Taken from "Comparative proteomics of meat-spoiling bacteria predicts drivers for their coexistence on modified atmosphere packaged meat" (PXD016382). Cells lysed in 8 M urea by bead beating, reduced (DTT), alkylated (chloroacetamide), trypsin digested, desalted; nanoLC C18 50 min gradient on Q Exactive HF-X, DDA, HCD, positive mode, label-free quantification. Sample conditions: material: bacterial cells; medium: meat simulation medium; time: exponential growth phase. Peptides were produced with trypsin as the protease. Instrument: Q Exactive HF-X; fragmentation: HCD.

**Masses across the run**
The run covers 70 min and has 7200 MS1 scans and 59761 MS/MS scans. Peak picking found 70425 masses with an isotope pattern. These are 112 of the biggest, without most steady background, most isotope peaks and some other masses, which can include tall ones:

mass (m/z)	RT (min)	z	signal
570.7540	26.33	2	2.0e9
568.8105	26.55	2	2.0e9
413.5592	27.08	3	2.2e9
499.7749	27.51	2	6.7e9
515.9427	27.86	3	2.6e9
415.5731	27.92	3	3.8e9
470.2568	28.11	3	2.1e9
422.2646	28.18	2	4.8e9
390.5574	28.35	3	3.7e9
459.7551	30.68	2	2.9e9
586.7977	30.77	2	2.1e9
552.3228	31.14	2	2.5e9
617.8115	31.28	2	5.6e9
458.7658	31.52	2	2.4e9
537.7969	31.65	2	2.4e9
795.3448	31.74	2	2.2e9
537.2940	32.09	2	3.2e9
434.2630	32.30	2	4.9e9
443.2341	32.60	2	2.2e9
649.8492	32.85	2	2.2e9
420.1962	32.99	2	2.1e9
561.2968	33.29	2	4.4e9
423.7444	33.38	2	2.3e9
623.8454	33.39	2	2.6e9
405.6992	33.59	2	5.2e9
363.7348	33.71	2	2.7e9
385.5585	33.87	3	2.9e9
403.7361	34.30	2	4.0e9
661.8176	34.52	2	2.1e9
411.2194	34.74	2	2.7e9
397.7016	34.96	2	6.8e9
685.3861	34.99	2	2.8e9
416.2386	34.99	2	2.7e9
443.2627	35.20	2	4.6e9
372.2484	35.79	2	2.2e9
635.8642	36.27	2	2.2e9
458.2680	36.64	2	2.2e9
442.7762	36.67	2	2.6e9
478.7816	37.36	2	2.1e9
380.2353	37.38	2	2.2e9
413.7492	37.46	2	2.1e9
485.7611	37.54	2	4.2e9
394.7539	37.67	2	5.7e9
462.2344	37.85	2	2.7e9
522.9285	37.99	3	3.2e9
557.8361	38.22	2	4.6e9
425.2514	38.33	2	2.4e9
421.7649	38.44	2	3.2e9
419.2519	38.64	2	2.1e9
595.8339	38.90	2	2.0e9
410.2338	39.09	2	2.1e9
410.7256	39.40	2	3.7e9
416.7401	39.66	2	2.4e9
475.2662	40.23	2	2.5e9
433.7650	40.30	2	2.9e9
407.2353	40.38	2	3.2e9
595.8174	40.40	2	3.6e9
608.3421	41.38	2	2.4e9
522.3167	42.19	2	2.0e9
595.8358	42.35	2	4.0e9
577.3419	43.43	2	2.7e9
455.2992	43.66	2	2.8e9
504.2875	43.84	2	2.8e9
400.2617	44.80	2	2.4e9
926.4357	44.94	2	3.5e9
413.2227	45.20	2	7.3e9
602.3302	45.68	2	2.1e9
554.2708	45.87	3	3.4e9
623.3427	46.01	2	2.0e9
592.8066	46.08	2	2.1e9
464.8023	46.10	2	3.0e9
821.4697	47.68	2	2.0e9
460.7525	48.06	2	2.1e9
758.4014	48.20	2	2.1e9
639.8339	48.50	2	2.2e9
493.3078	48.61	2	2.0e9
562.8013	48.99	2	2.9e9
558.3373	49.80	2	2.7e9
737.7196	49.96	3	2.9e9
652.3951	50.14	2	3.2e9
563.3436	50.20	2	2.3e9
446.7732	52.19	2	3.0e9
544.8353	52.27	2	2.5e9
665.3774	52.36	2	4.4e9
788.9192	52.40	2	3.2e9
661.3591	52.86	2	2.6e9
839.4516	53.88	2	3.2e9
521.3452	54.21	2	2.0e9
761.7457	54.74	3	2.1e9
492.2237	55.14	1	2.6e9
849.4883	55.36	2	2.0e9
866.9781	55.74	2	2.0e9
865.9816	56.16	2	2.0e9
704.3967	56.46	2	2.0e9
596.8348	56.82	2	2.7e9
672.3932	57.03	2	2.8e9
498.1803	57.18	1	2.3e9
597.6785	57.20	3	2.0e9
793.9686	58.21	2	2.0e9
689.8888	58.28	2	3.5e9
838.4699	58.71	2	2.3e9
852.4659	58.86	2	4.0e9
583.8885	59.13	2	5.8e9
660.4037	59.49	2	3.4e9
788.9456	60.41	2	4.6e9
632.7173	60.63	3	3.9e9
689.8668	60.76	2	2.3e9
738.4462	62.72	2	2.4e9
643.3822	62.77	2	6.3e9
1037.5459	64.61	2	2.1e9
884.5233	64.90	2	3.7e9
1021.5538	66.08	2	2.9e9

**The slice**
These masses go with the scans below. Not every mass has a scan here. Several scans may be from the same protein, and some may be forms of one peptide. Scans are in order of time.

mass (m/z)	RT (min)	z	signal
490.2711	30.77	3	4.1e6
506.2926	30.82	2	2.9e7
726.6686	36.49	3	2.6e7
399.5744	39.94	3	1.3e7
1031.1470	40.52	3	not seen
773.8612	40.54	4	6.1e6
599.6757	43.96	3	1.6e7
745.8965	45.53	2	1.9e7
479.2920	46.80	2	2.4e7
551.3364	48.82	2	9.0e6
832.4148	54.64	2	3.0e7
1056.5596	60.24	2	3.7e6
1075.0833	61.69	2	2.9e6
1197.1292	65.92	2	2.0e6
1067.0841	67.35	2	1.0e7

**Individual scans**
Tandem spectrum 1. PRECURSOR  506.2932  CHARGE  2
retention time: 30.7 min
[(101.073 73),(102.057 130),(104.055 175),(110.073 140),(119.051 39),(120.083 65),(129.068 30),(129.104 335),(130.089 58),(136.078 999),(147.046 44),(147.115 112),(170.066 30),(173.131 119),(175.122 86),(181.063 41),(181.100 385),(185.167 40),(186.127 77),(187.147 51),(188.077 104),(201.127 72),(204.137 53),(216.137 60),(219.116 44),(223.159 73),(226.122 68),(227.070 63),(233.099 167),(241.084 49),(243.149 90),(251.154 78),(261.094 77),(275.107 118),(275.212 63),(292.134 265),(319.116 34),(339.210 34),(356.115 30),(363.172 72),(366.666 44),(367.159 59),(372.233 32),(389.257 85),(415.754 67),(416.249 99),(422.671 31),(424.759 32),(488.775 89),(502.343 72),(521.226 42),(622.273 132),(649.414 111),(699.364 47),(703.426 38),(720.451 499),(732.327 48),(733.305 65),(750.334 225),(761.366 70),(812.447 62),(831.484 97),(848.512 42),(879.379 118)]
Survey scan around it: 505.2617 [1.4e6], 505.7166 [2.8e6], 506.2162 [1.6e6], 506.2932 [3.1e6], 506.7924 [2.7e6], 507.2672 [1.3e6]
Fragment ions:
101.073  imm Q
120.083  imm F
129.104  y1-H2O
130.089  y1-NH3
136.078  imm Y
147.115  y1
275.107  b2-NH3
275.212  y2
292.134  b2
363.172  b3
372.233  y3-NH3
389.257  y3
416.249  y7-NH3++
424.759  y7++
502.343  y4
649.414  y5
703.426  y6-NH3
720.451  y6
831.484  y7-NH3
848.512  y7
Putative peptide: YQAFLNKK
Assignment confidence: 0.99
Competing matches: none

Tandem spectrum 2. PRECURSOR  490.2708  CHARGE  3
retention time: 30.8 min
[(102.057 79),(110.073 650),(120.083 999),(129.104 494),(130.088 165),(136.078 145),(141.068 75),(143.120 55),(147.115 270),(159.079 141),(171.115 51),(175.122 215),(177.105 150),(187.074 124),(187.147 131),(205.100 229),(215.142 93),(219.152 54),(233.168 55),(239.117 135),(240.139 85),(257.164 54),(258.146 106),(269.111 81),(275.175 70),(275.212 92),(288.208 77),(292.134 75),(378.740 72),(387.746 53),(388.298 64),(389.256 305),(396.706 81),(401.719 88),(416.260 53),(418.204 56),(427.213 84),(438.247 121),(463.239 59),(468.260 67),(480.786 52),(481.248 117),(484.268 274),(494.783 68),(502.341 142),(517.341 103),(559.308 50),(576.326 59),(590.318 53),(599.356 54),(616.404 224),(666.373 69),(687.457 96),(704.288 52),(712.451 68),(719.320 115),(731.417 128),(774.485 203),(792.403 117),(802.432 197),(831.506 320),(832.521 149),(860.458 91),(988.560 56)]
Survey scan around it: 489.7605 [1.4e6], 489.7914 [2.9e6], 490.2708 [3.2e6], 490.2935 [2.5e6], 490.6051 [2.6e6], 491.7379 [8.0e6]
Fragment ions:
102.057  imm E
110.073  imm H
175.122  y1
239.117  b2
288.208  y2
389.256  y3
418.204  b7-H2O++
427.213  b7++
463.239  b4-H2O
481.248  b4
484.268  p-H2O+++
494.783  y8++
502.341  y4
559.308  y9++
599.356  y5-NH3
666.373  y11++
731.417  y6
860.458  y7
988.560  y8
Putative peptide: HTIEKEDNITLR
Assignment confidence: 0.99
Competing matches: none
Probably co-isolated: FGSAVEIKK (2+), giving y1 147.115, b2 205.100, y2 275.212, b3 292.134, y3 388.298, y4 517.341, y7 774.485, y8 831.506

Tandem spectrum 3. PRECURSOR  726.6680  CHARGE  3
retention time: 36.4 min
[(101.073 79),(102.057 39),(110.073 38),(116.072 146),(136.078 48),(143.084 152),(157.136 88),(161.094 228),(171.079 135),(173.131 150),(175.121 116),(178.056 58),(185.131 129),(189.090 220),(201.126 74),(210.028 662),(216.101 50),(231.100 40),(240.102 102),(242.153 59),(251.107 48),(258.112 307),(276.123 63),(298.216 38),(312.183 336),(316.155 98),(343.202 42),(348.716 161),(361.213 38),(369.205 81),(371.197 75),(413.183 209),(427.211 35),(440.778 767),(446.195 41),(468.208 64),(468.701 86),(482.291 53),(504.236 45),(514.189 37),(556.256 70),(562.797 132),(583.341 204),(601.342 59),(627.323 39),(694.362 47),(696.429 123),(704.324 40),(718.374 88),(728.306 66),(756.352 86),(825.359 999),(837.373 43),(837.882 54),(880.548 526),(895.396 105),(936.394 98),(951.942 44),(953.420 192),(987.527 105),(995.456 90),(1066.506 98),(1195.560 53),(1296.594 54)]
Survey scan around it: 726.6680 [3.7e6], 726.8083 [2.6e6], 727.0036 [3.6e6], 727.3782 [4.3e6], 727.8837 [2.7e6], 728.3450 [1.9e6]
Fragment ions:
101.073  imm Q
102.057  imm E
110.073  imm H
136.078  imm Y
161.094  a2
171.079  b2-H2O
173.131  internal-SI-CO
175.121  y1
189.090  b2
201.126  internal-SI
216.101  internal-SQ
231.100  internal-TE
242.153  internal-IQ
251.107  internal-YS
258.112  b3-H2O
276.123  b3
312.183  y2
316.155  internal-SID
371.197  b4-H2O
413.183  y7++
427.211  y3
446.195  internal-SQTE
468.208  y8-H2O++
468.701  y8-NH3++
504.236  b5
514.189  internal-PGDED
556.256  y4
704.324  y12-NH3++
728.306  y6
756.352  y13++
825.359  y7
837.882  y14++
895.396  y15++
936.394  y8-NH3
951.942  y16++
953.420  y8
995.456  y17++
1066.506  y9
1195.560  y10
1296.594  y11
Putative peptide: STSIDYSQTEIQPGDEDHR
Assignment confidence: 0.99
Competing matches: none

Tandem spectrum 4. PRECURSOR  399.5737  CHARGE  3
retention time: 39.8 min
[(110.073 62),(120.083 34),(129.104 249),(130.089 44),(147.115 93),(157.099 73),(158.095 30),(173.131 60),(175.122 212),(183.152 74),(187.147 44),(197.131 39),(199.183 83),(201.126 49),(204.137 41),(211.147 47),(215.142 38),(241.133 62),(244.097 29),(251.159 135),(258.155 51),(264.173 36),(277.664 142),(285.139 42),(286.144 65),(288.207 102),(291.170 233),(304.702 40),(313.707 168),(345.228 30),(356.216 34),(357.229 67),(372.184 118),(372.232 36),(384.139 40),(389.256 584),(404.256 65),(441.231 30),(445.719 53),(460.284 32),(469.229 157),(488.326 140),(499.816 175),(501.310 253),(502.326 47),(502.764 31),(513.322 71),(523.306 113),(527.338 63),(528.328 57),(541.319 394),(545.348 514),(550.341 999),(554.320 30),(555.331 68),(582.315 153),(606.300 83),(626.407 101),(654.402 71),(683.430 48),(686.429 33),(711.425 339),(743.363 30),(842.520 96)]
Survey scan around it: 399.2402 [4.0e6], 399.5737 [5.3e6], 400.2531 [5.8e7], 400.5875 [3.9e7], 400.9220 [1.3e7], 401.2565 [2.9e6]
Fragment ions:
110.073  imm H
129.104  y1-H2O
130.089  y1-NH3
147.115  y1
197.131  b2-CH4SO
204.137  y2
251.159  y5++
291.170  y3
404.256  y4
441.231  a4
469.229  b4
501.310  y5
554.320  a5
582.315  b5
Putative peptide: IM[+15.9949]HAILPISGK at M+1
Assignment confidence: 0.90
Competing matches: IMH[+15.9949]AILPISGK at M+1 (0.05)

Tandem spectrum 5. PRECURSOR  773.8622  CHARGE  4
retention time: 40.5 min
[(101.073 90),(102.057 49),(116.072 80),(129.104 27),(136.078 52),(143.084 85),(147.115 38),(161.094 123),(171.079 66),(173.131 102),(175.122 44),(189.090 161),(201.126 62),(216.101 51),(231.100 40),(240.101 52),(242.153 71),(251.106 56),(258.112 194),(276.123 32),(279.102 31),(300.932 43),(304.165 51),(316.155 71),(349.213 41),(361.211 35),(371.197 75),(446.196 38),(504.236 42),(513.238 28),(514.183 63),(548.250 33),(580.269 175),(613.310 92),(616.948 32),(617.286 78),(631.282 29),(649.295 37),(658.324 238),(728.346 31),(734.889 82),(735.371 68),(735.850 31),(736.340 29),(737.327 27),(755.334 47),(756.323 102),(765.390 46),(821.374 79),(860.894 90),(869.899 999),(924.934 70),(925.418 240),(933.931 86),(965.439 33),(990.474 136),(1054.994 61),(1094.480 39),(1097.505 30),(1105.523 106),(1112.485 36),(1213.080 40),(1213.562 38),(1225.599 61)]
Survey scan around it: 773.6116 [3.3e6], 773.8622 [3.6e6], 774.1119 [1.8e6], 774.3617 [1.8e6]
Fragment ions:
101.073  imm Q
102.057  imm E
116.072  y2-NH3++
129.104  y1-H2O
136.078  imm Y
147.115  y1
161.094  a2
171.079  b2-H2O
173.131  internal-SI-CO
189.090  b2
201.126  internal-SI
216.101  internal-SQ
231.100  internal-TE
242.153  internal-IQ
251.106  internal-YS
258.112  b3-H2O
276.123  b3
279.102  internal-DY
316.155  internal-SID
349.213  y3
371.197  b4-H2O
446.196  internal-SQTE
504.236  b5
514.183  internal-PGDED
580.269  y15+++
613.310  y10++
649.295  b6-H2O
821.374  y14++
860.894  y15-H2O++
869.899  y15++
924.934  y16-H2O++
925.418  y16-NH3++
933.931  y16++
965.439  b9-H2O
990.474  y17++
1054.994  y18++
1094.480  b10-H2O
1105.523  y19++
1112.485  b10
Putative peptide: STSIDYSQTEIQPGDEDHRGFSYETTK at M+1
Assignment confidence: 0.99
Competing matches: none

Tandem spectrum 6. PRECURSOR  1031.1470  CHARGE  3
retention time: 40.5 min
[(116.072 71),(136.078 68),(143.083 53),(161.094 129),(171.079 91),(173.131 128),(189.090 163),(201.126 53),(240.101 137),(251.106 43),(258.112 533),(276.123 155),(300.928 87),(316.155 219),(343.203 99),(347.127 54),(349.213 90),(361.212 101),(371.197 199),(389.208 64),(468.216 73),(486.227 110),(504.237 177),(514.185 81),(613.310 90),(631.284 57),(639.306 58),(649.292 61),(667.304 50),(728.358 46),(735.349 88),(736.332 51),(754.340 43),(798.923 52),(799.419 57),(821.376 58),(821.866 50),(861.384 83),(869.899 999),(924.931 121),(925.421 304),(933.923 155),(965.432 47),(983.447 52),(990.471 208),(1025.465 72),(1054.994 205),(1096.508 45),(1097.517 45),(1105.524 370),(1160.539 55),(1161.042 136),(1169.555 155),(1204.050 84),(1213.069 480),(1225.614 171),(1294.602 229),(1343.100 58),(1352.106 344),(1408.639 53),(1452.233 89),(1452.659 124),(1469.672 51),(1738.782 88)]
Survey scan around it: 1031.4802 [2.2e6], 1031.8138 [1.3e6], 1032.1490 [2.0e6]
Relative to scan 3, the neutral mass is about 913.44 Da heavier. The peaks in common include scan 3's b2, b3 and b5. Moved by the same mass, divided by the ion's charge: that scan's y2 to 1225.614 (y10 here), y4 to 1469.672 (y12 here), y7 to 1738.782 (y15 here), y7++ to 869.899 (y15++ here), y13++ to 1213.069 (y21++ here).
Fragment ions:
116.072  y2-NH3++
136.078  imm Y
161.094  a2
171.079  b2-H2O
173.131  internal-SI-CO
189.090  b2
201.126  internal-SI
251.106  internal-YS
258.112  b3-H2O
276.123  b3
316.155  internal-SID
349.213  y3
361.212  a4
371.197  b4-H2O
389.208  b4
486.227  b5-H2O
504.237  b5
514.185  internal-PGDED
613.310  y10++
639.306  a6
649.292  b6-H2O
667.304  b6
728.358  y6
735.349  y12++
736.332  b7-H2O
754.340  b7
821.376  y14++
861.384  y15-NH3++
869.899  y15++
924.931  y16-H2O++
925.421  y16-NH3++
933.923  y16++
965.432  b9-H2O
983.447  b9
990.471  y17++
1025.465  p-NH3+++
1054.994  y18++
1096.508  y19-H2O++
1105.524  y19++
1160.539  y20-H2O++
1161.042  y20-NH3++
1169.555  y20++
1204.050  y21-H2O++
1213.069  y21++
1225.614  y10
1294.602  y22++
1343.100  y23-H2O++
1352.106  y23++
1408.639  y24++
1452.659  y12-NH3
1469.672  y12
1738.782  y15
Putative peptide: STSIDYSQTEIQPGDEDHRGFSYETTK
Assignment confidence: 0.99
Competing matches: none

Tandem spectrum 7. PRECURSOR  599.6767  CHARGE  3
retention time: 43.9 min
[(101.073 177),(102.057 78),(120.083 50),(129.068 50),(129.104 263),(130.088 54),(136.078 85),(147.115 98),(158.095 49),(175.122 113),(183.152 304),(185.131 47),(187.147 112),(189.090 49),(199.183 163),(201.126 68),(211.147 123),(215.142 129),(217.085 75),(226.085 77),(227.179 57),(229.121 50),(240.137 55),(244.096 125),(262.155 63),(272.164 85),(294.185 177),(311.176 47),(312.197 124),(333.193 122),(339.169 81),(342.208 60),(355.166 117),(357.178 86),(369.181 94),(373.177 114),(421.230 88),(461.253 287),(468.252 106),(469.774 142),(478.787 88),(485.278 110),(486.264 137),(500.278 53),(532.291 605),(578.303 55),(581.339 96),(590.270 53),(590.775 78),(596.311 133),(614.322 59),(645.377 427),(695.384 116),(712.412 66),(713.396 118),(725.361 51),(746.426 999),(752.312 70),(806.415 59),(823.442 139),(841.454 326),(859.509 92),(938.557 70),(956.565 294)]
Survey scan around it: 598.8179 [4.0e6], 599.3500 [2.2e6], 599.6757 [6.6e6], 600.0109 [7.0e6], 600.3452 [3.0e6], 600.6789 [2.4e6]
Fragment ions:
101.073  imm Q
102.057  a1
158.095  y1-NH3
175.122  y1
183.152  internal-PL-CO
185.131  internal-LA
187.147  internal-LT-CO
201.126  internal-EV-CO
211.147  internal-PL
215.142  internal-LT
226.085  b2-H2O
229.121  internal-EV
244.096  b2
262.155  y2
294.185  internal-PLT-H2O
312.197  internal-PLT
333.193  y3
339.169  b3-H2O
357.178  b3
421.230  b7++
461.253  y4
468.252  b4-NH3
478.787  y9++
485.278  b4
532.291  y5
596.311  b5-H2O
614.322  b5
645.377  y6
695.384  b6-H2O
712.412  y13-NH3++
713.396  b6
746.426  y7
823.442  b7-H2O
841.454  b7
859.509  y8
938.557  y9-H2O
956.565  y9
Putative peptide: ENLKEVQPLTLAQASR
Assignment confidence: 0.99
Competing matches: none

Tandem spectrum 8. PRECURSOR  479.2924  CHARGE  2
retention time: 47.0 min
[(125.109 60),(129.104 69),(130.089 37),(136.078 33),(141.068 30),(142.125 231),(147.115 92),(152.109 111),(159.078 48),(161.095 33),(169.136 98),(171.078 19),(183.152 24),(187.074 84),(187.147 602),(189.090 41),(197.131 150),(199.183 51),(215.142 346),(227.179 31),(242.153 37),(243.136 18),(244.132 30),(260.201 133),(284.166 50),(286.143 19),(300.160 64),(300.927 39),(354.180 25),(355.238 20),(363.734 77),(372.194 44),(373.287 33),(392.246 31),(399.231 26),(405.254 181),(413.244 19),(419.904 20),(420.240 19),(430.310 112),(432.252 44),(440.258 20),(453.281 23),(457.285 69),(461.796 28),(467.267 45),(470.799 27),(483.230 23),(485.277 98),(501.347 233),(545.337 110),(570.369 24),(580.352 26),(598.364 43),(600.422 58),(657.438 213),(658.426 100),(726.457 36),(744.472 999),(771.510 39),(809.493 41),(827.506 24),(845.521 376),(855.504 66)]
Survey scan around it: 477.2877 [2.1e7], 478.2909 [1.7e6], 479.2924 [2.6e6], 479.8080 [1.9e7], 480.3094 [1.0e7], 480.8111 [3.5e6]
Fragment ions:
129.104  y1-H2O
130.089  y1-NH3
147.115  y1
159.078  a2
187.074  b2
260.201  y2
300.160  b3
413.244  b4
432.252  y4
545.337  y5
658.426  y6
771.510  y7
Putative peptide: GEIIIGDIK
Assignment confidence: 0.90
Competing matches: none
Probably co-isolated: LTSGVAGLLK (2+), giving b2 215.142, y3 373.287, y4 430.310, y5 501.347, y7 657.438, y8 744.472, y9 845.521

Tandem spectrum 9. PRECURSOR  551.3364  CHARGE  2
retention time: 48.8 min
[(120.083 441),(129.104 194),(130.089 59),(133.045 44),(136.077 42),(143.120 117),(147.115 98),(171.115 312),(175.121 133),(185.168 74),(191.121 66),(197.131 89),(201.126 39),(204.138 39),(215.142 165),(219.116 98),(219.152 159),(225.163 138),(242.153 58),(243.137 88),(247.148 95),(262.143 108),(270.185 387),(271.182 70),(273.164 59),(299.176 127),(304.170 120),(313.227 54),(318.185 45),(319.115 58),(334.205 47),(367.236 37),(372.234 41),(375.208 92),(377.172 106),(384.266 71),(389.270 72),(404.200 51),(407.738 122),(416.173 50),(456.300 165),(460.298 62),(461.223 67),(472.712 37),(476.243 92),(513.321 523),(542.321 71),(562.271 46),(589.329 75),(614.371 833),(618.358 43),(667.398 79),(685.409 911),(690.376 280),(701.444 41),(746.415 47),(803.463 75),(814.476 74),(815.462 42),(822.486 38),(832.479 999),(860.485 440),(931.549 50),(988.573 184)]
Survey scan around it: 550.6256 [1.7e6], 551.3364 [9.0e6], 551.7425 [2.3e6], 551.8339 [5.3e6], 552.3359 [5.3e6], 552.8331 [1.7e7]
Fragment ions:
120.083  imm F
143.120  a2
171.115  b2
175.121  y1
191.121  internal-FA-CO
219.116  internal-FA
219.152  internal-VF-CO
247.148  internal-VF
270.185  b3
271.182  y2-NH3
299.176  y6-NH3++
304.170  internal-GVF
318.185  internal-VFA
334.205  y7-H2O++
375.208  internal-GVFA
407.738  y8-H2O++
456.300  y4
513.321  y5
542.321  p-H2O++
614.371  y6
667.398  y7-H2O
685.409  y7
814.476  y8-H2O
832.479  y8
931.549  y9
988.573  y10
Putative peptide: LGVFATGPAIR
Assignment confidence: 0.90
Competing matches: none
Probably co-isolated: AGIGITLVDDK (2+), giving y1 147.115, b3 242.153, y2 262.143, y3 377.172, y4 476.243, y5 589.329, y6 690.376, y7 803.463, y8 860.485

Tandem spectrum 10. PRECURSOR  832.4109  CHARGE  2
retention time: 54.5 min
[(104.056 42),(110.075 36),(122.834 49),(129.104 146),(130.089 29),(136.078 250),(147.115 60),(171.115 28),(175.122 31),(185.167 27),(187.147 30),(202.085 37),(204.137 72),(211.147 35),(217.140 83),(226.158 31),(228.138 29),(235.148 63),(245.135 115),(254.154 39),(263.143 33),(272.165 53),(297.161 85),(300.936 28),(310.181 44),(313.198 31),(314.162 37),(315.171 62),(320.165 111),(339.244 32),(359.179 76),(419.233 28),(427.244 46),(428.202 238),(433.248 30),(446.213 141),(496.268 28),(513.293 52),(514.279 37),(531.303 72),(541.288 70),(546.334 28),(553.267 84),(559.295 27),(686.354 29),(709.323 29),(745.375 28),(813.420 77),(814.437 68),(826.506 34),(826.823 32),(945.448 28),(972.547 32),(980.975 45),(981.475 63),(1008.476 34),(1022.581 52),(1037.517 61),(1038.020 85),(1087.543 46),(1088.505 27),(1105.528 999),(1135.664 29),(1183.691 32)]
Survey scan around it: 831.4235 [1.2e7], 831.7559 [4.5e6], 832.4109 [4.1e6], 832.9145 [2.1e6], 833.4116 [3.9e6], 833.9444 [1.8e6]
Fragment ions:
104.056  imm M
171.115  internal-GL
175.122  y1
202.085  internal-NS
211.147  internal-IP
217.140  a2
228.138  internal-LN
245.135  b2
297.161  internal-LNS-H2O
315.171  internal-LNS
359.179  b3
428.202  b4-H2O
446.213  b4
531.303  a5
541.288  b5-H2O
553.267  y10++
559.295  b5
709.323  y6
1008.476  y9
1088.505  y10-NH3
1105.528  y10
Putative peptide: MLNSIPGLENASMMR
Assignment confidence: 0.99
Competing matches: none

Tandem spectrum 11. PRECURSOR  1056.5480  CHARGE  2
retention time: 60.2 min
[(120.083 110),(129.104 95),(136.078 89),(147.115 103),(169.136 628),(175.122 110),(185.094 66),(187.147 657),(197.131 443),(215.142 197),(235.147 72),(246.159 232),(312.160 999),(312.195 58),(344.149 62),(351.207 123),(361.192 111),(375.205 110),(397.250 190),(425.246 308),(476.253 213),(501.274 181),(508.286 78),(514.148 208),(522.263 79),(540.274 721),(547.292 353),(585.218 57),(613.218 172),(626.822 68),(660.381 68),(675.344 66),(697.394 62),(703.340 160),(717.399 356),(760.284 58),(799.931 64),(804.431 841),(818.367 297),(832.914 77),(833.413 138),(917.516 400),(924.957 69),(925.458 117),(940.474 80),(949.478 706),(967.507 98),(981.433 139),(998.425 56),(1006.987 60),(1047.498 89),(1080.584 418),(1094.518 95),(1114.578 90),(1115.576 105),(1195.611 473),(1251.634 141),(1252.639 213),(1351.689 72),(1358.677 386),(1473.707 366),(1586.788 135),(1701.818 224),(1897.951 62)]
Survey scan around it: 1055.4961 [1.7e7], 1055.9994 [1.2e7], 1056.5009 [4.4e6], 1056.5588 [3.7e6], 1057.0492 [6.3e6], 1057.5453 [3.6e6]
Fragment ions:
136.078  imm Y
175.122  y1
187.147  a2
197.131  b2-H2O
215.142  b2
246.159  y2
312.160  internal-PVD
312.195  b3
344.149  internal-DLD
375.205  y3
425.246  internal-IPVD
476.253  y4
508.286  b5-H2O
540.274  internal-PVDLD
547.292  y5
660.381  y6
703.340  internal-PVDLDY
717.399  y7
804.431  y8
917.516  y9
940.474  y17-H2O++
949.478  y17++
1080.584  y10
1195.611  y11
1358.677  y12
1473.707  y13
1586.788  y14
1701.818  y15
1897.951  y17
Putative peptide: TIPVDLDYDYISGLATEAR
Assignment confidence: 0.99
Competing matches: none

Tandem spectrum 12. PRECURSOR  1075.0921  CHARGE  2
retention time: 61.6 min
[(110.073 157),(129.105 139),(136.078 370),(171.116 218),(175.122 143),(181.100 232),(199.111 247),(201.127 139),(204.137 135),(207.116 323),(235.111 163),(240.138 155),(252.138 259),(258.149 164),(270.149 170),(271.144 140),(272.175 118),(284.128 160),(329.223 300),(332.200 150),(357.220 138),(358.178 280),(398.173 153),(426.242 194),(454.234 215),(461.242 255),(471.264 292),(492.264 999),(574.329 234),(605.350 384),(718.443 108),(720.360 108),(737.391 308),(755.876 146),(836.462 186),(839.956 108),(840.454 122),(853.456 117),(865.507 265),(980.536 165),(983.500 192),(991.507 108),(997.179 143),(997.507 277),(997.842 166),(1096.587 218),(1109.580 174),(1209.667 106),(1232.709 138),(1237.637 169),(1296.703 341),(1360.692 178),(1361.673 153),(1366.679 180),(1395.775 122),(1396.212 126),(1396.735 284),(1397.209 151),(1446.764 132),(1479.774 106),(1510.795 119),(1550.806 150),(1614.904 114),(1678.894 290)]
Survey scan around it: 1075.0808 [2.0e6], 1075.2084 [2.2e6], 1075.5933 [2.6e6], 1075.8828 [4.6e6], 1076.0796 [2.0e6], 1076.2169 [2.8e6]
Fragment ions:
129.105  y1-H2O
136.078  imm Y
201.127  b2
204.137  y2
240.138  b3-H2O
258.149  b3
271.144  internal-GVN
284.128  internal-PAD
329.223  a4
332.200  y3
357.220  b4
358.178  internal-SGVN
398.173  internal-NPAD
454.234  b5-NH3
461.242  y4
471.264  b5
574.329  y5
720.360  y6-NH3
737.391  y6
836.462  y7
839.956  y15++
840.454  y15++ isotope
853.456  b9
983.500  y8
1096.587  y9
1209.667  y10
1232.709  y11-CH4SO
1296.703  y11
1395.775  y12
1510.795  y13
1614.904  y15-CH4SO
1678.894  y15
Putative peptide: ISGVNPADVSILM[+15.9949]VYLEQGK
Assignment confidence: 0.90
Competing matches: none

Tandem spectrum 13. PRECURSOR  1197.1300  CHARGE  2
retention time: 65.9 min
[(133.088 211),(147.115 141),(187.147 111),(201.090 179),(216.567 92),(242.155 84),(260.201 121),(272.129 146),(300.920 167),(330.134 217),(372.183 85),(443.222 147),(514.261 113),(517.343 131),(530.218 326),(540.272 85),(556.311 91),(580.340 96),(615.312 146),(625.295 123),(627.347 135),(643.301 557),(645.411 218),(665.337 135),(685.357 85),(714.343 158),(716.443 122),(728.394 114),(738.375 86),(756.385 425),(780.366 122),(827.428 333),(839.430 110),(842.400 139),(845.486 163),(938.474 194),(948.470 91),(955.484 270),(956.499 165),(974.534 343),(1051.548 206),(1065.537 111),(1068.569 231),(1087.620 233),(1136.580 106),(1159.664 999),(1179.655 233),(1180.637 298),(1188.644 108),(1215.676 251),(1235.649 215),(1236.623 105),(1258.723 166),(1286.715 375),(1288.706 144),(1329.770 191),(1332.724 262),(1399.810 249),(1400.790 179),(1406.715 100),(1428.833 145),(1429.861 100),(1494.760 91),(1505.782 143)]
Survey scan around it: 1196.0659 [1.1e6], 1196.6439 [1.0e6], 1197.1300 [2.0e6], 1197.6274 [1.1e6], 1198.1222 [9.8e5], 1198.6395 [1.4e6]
Fragment ions: nothing assigned
Putative peptide: unidentified

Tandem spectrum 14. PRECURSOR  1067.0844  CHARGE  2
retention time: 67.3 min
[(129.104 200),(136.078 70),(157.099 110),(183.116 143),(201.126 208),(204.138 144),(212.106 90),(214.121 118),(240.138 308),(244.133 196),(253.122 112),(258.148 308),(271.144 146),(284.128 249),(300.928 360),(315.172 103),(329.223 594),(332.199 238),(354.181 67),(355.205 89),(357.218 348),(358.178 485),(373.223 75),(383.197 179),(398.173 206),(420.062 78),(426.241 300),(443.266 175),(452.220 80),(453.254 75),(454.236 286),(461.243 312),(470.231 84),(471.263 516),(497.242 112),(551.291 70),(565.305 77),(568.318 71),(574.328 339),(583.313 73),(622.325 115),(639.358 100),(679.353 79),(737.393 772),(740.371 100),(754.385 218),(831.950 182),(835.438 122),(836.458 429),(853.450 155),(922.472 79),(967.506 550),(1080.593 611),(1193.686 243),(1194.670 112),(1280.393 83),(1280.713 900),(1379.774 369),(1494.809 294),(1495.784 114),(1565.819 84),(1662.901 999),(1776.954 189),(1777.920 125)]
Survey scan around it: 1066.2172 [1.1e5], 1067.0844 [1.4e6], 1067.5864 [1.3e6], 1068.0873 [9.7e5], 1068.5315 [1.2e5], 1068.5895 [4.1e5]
Relative to scan 12, this peptide measures about 16.02 Da lighter. The peaks in common include scan 12's b5, b9, y2, y3, y4, y5, y6 and y7. Shifted by that mass: that scan's y8 to 967.506, y9 to 1080.593, y11 to 1280.713, y12 to 1379.774, y13 to 1494.809.
Fragment ions:
129.104  y1-H2O
136.078  imm Y
157.099  internal-GV
183.116  b2-H2O
201.126  b2
204.138  y2
212.106  internal-NP
214.121  internal-VN
240.138  b3-H2O
244.133  internal-SGV
258.148  b3
271.144  internal-GVN
284.128  internal-PAD
315.172  y3-NH3
329.223  a4
332.199  y3
357.218  b4
358.178  internal-SGVN
383.197  internal-PADV
398.173  internal-NPAD
443.266  a5
453.254  b5-H2O
454.236  b5-NH3
461.243  y4
470.231  internal-PADVS
471.263  b5
551.291  b6-NH3
568.318  b6
574.328  y5
583.313  internal-PADVSI
622.325  b7-NH3
639.358  b7
737.393  y6
754.385  b8
831.950  y15++
835.438  b9-H2O
836.458  y7
853.450  b9
922.472  b10-H2O
967.506  y8
1080.593  y9
1193.686  y10
1280.713  y11
1379.774  y12
1494.809  y13
1662.901  y15
1776.954  y16
Putative peptide: ISGVNPADVSILMVYLEQGK
Assignment confidence: 0.99
Competing matches: none

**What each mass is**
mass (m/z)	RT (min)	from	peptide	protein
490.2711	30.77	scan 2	HTIEKEDNITLR	trmF
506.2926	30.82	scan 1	YQAFLNKK	trmF
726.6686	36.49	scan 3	STSIDYSQTEIQPGDEDHR	trmF
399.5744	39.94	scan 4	IM[+15.9949]HAILPISGK at M+1 (site uncertain)	Aquaporin family protein (A0A1D2KWI3)
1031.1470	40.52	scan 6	STSIDYSQTEIQPGDEDHRGFSYETTK	trmF
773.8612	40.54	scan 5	STSIDYSQTEIQPGDEDHRGFSYETTK at M+1	trmF
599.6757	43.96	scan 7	ENLKEVQPLTLAQASR	trmF
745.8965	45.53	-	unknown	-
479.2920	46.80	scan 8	GEIIIGDIK	trmF
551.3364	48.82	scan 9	LGVFATGPAIR	Aquaporin family protein (A0A1D2KWI3)
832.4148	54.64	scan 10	MLNSIPGLENASMMR	trmF
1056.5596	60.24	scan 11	TIPVDLDYDYISGLATEAR	trmF
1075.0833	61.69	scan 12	ISGVNPADVSILM[+15.9949]VYLEQGK	trmF
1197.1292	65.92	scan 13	unknown	-
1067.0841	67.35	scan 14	ISGVNPADVSILMVYLEQGK	trmF

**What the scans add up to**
- Scans 1, 2, 3, 5, 6, 7, 8, 10, 11, 12 and 14: 9 peptides of tRNA uridine 5-carboxymethylaminomethyl modification enzyme MnmG (trmF, A0A1D2KGJ1). These scans cover residues 112-123, 163-171, 209-235, 325-339, 464-471 and 569-623 of its 631 residues.
- Scans 4 and 9: 2 peptides of Aquaporin family protein (CNY62_07250, A0A1D2KWI3). These scans cover residues 124-134 and 200-210 of its 270 residues.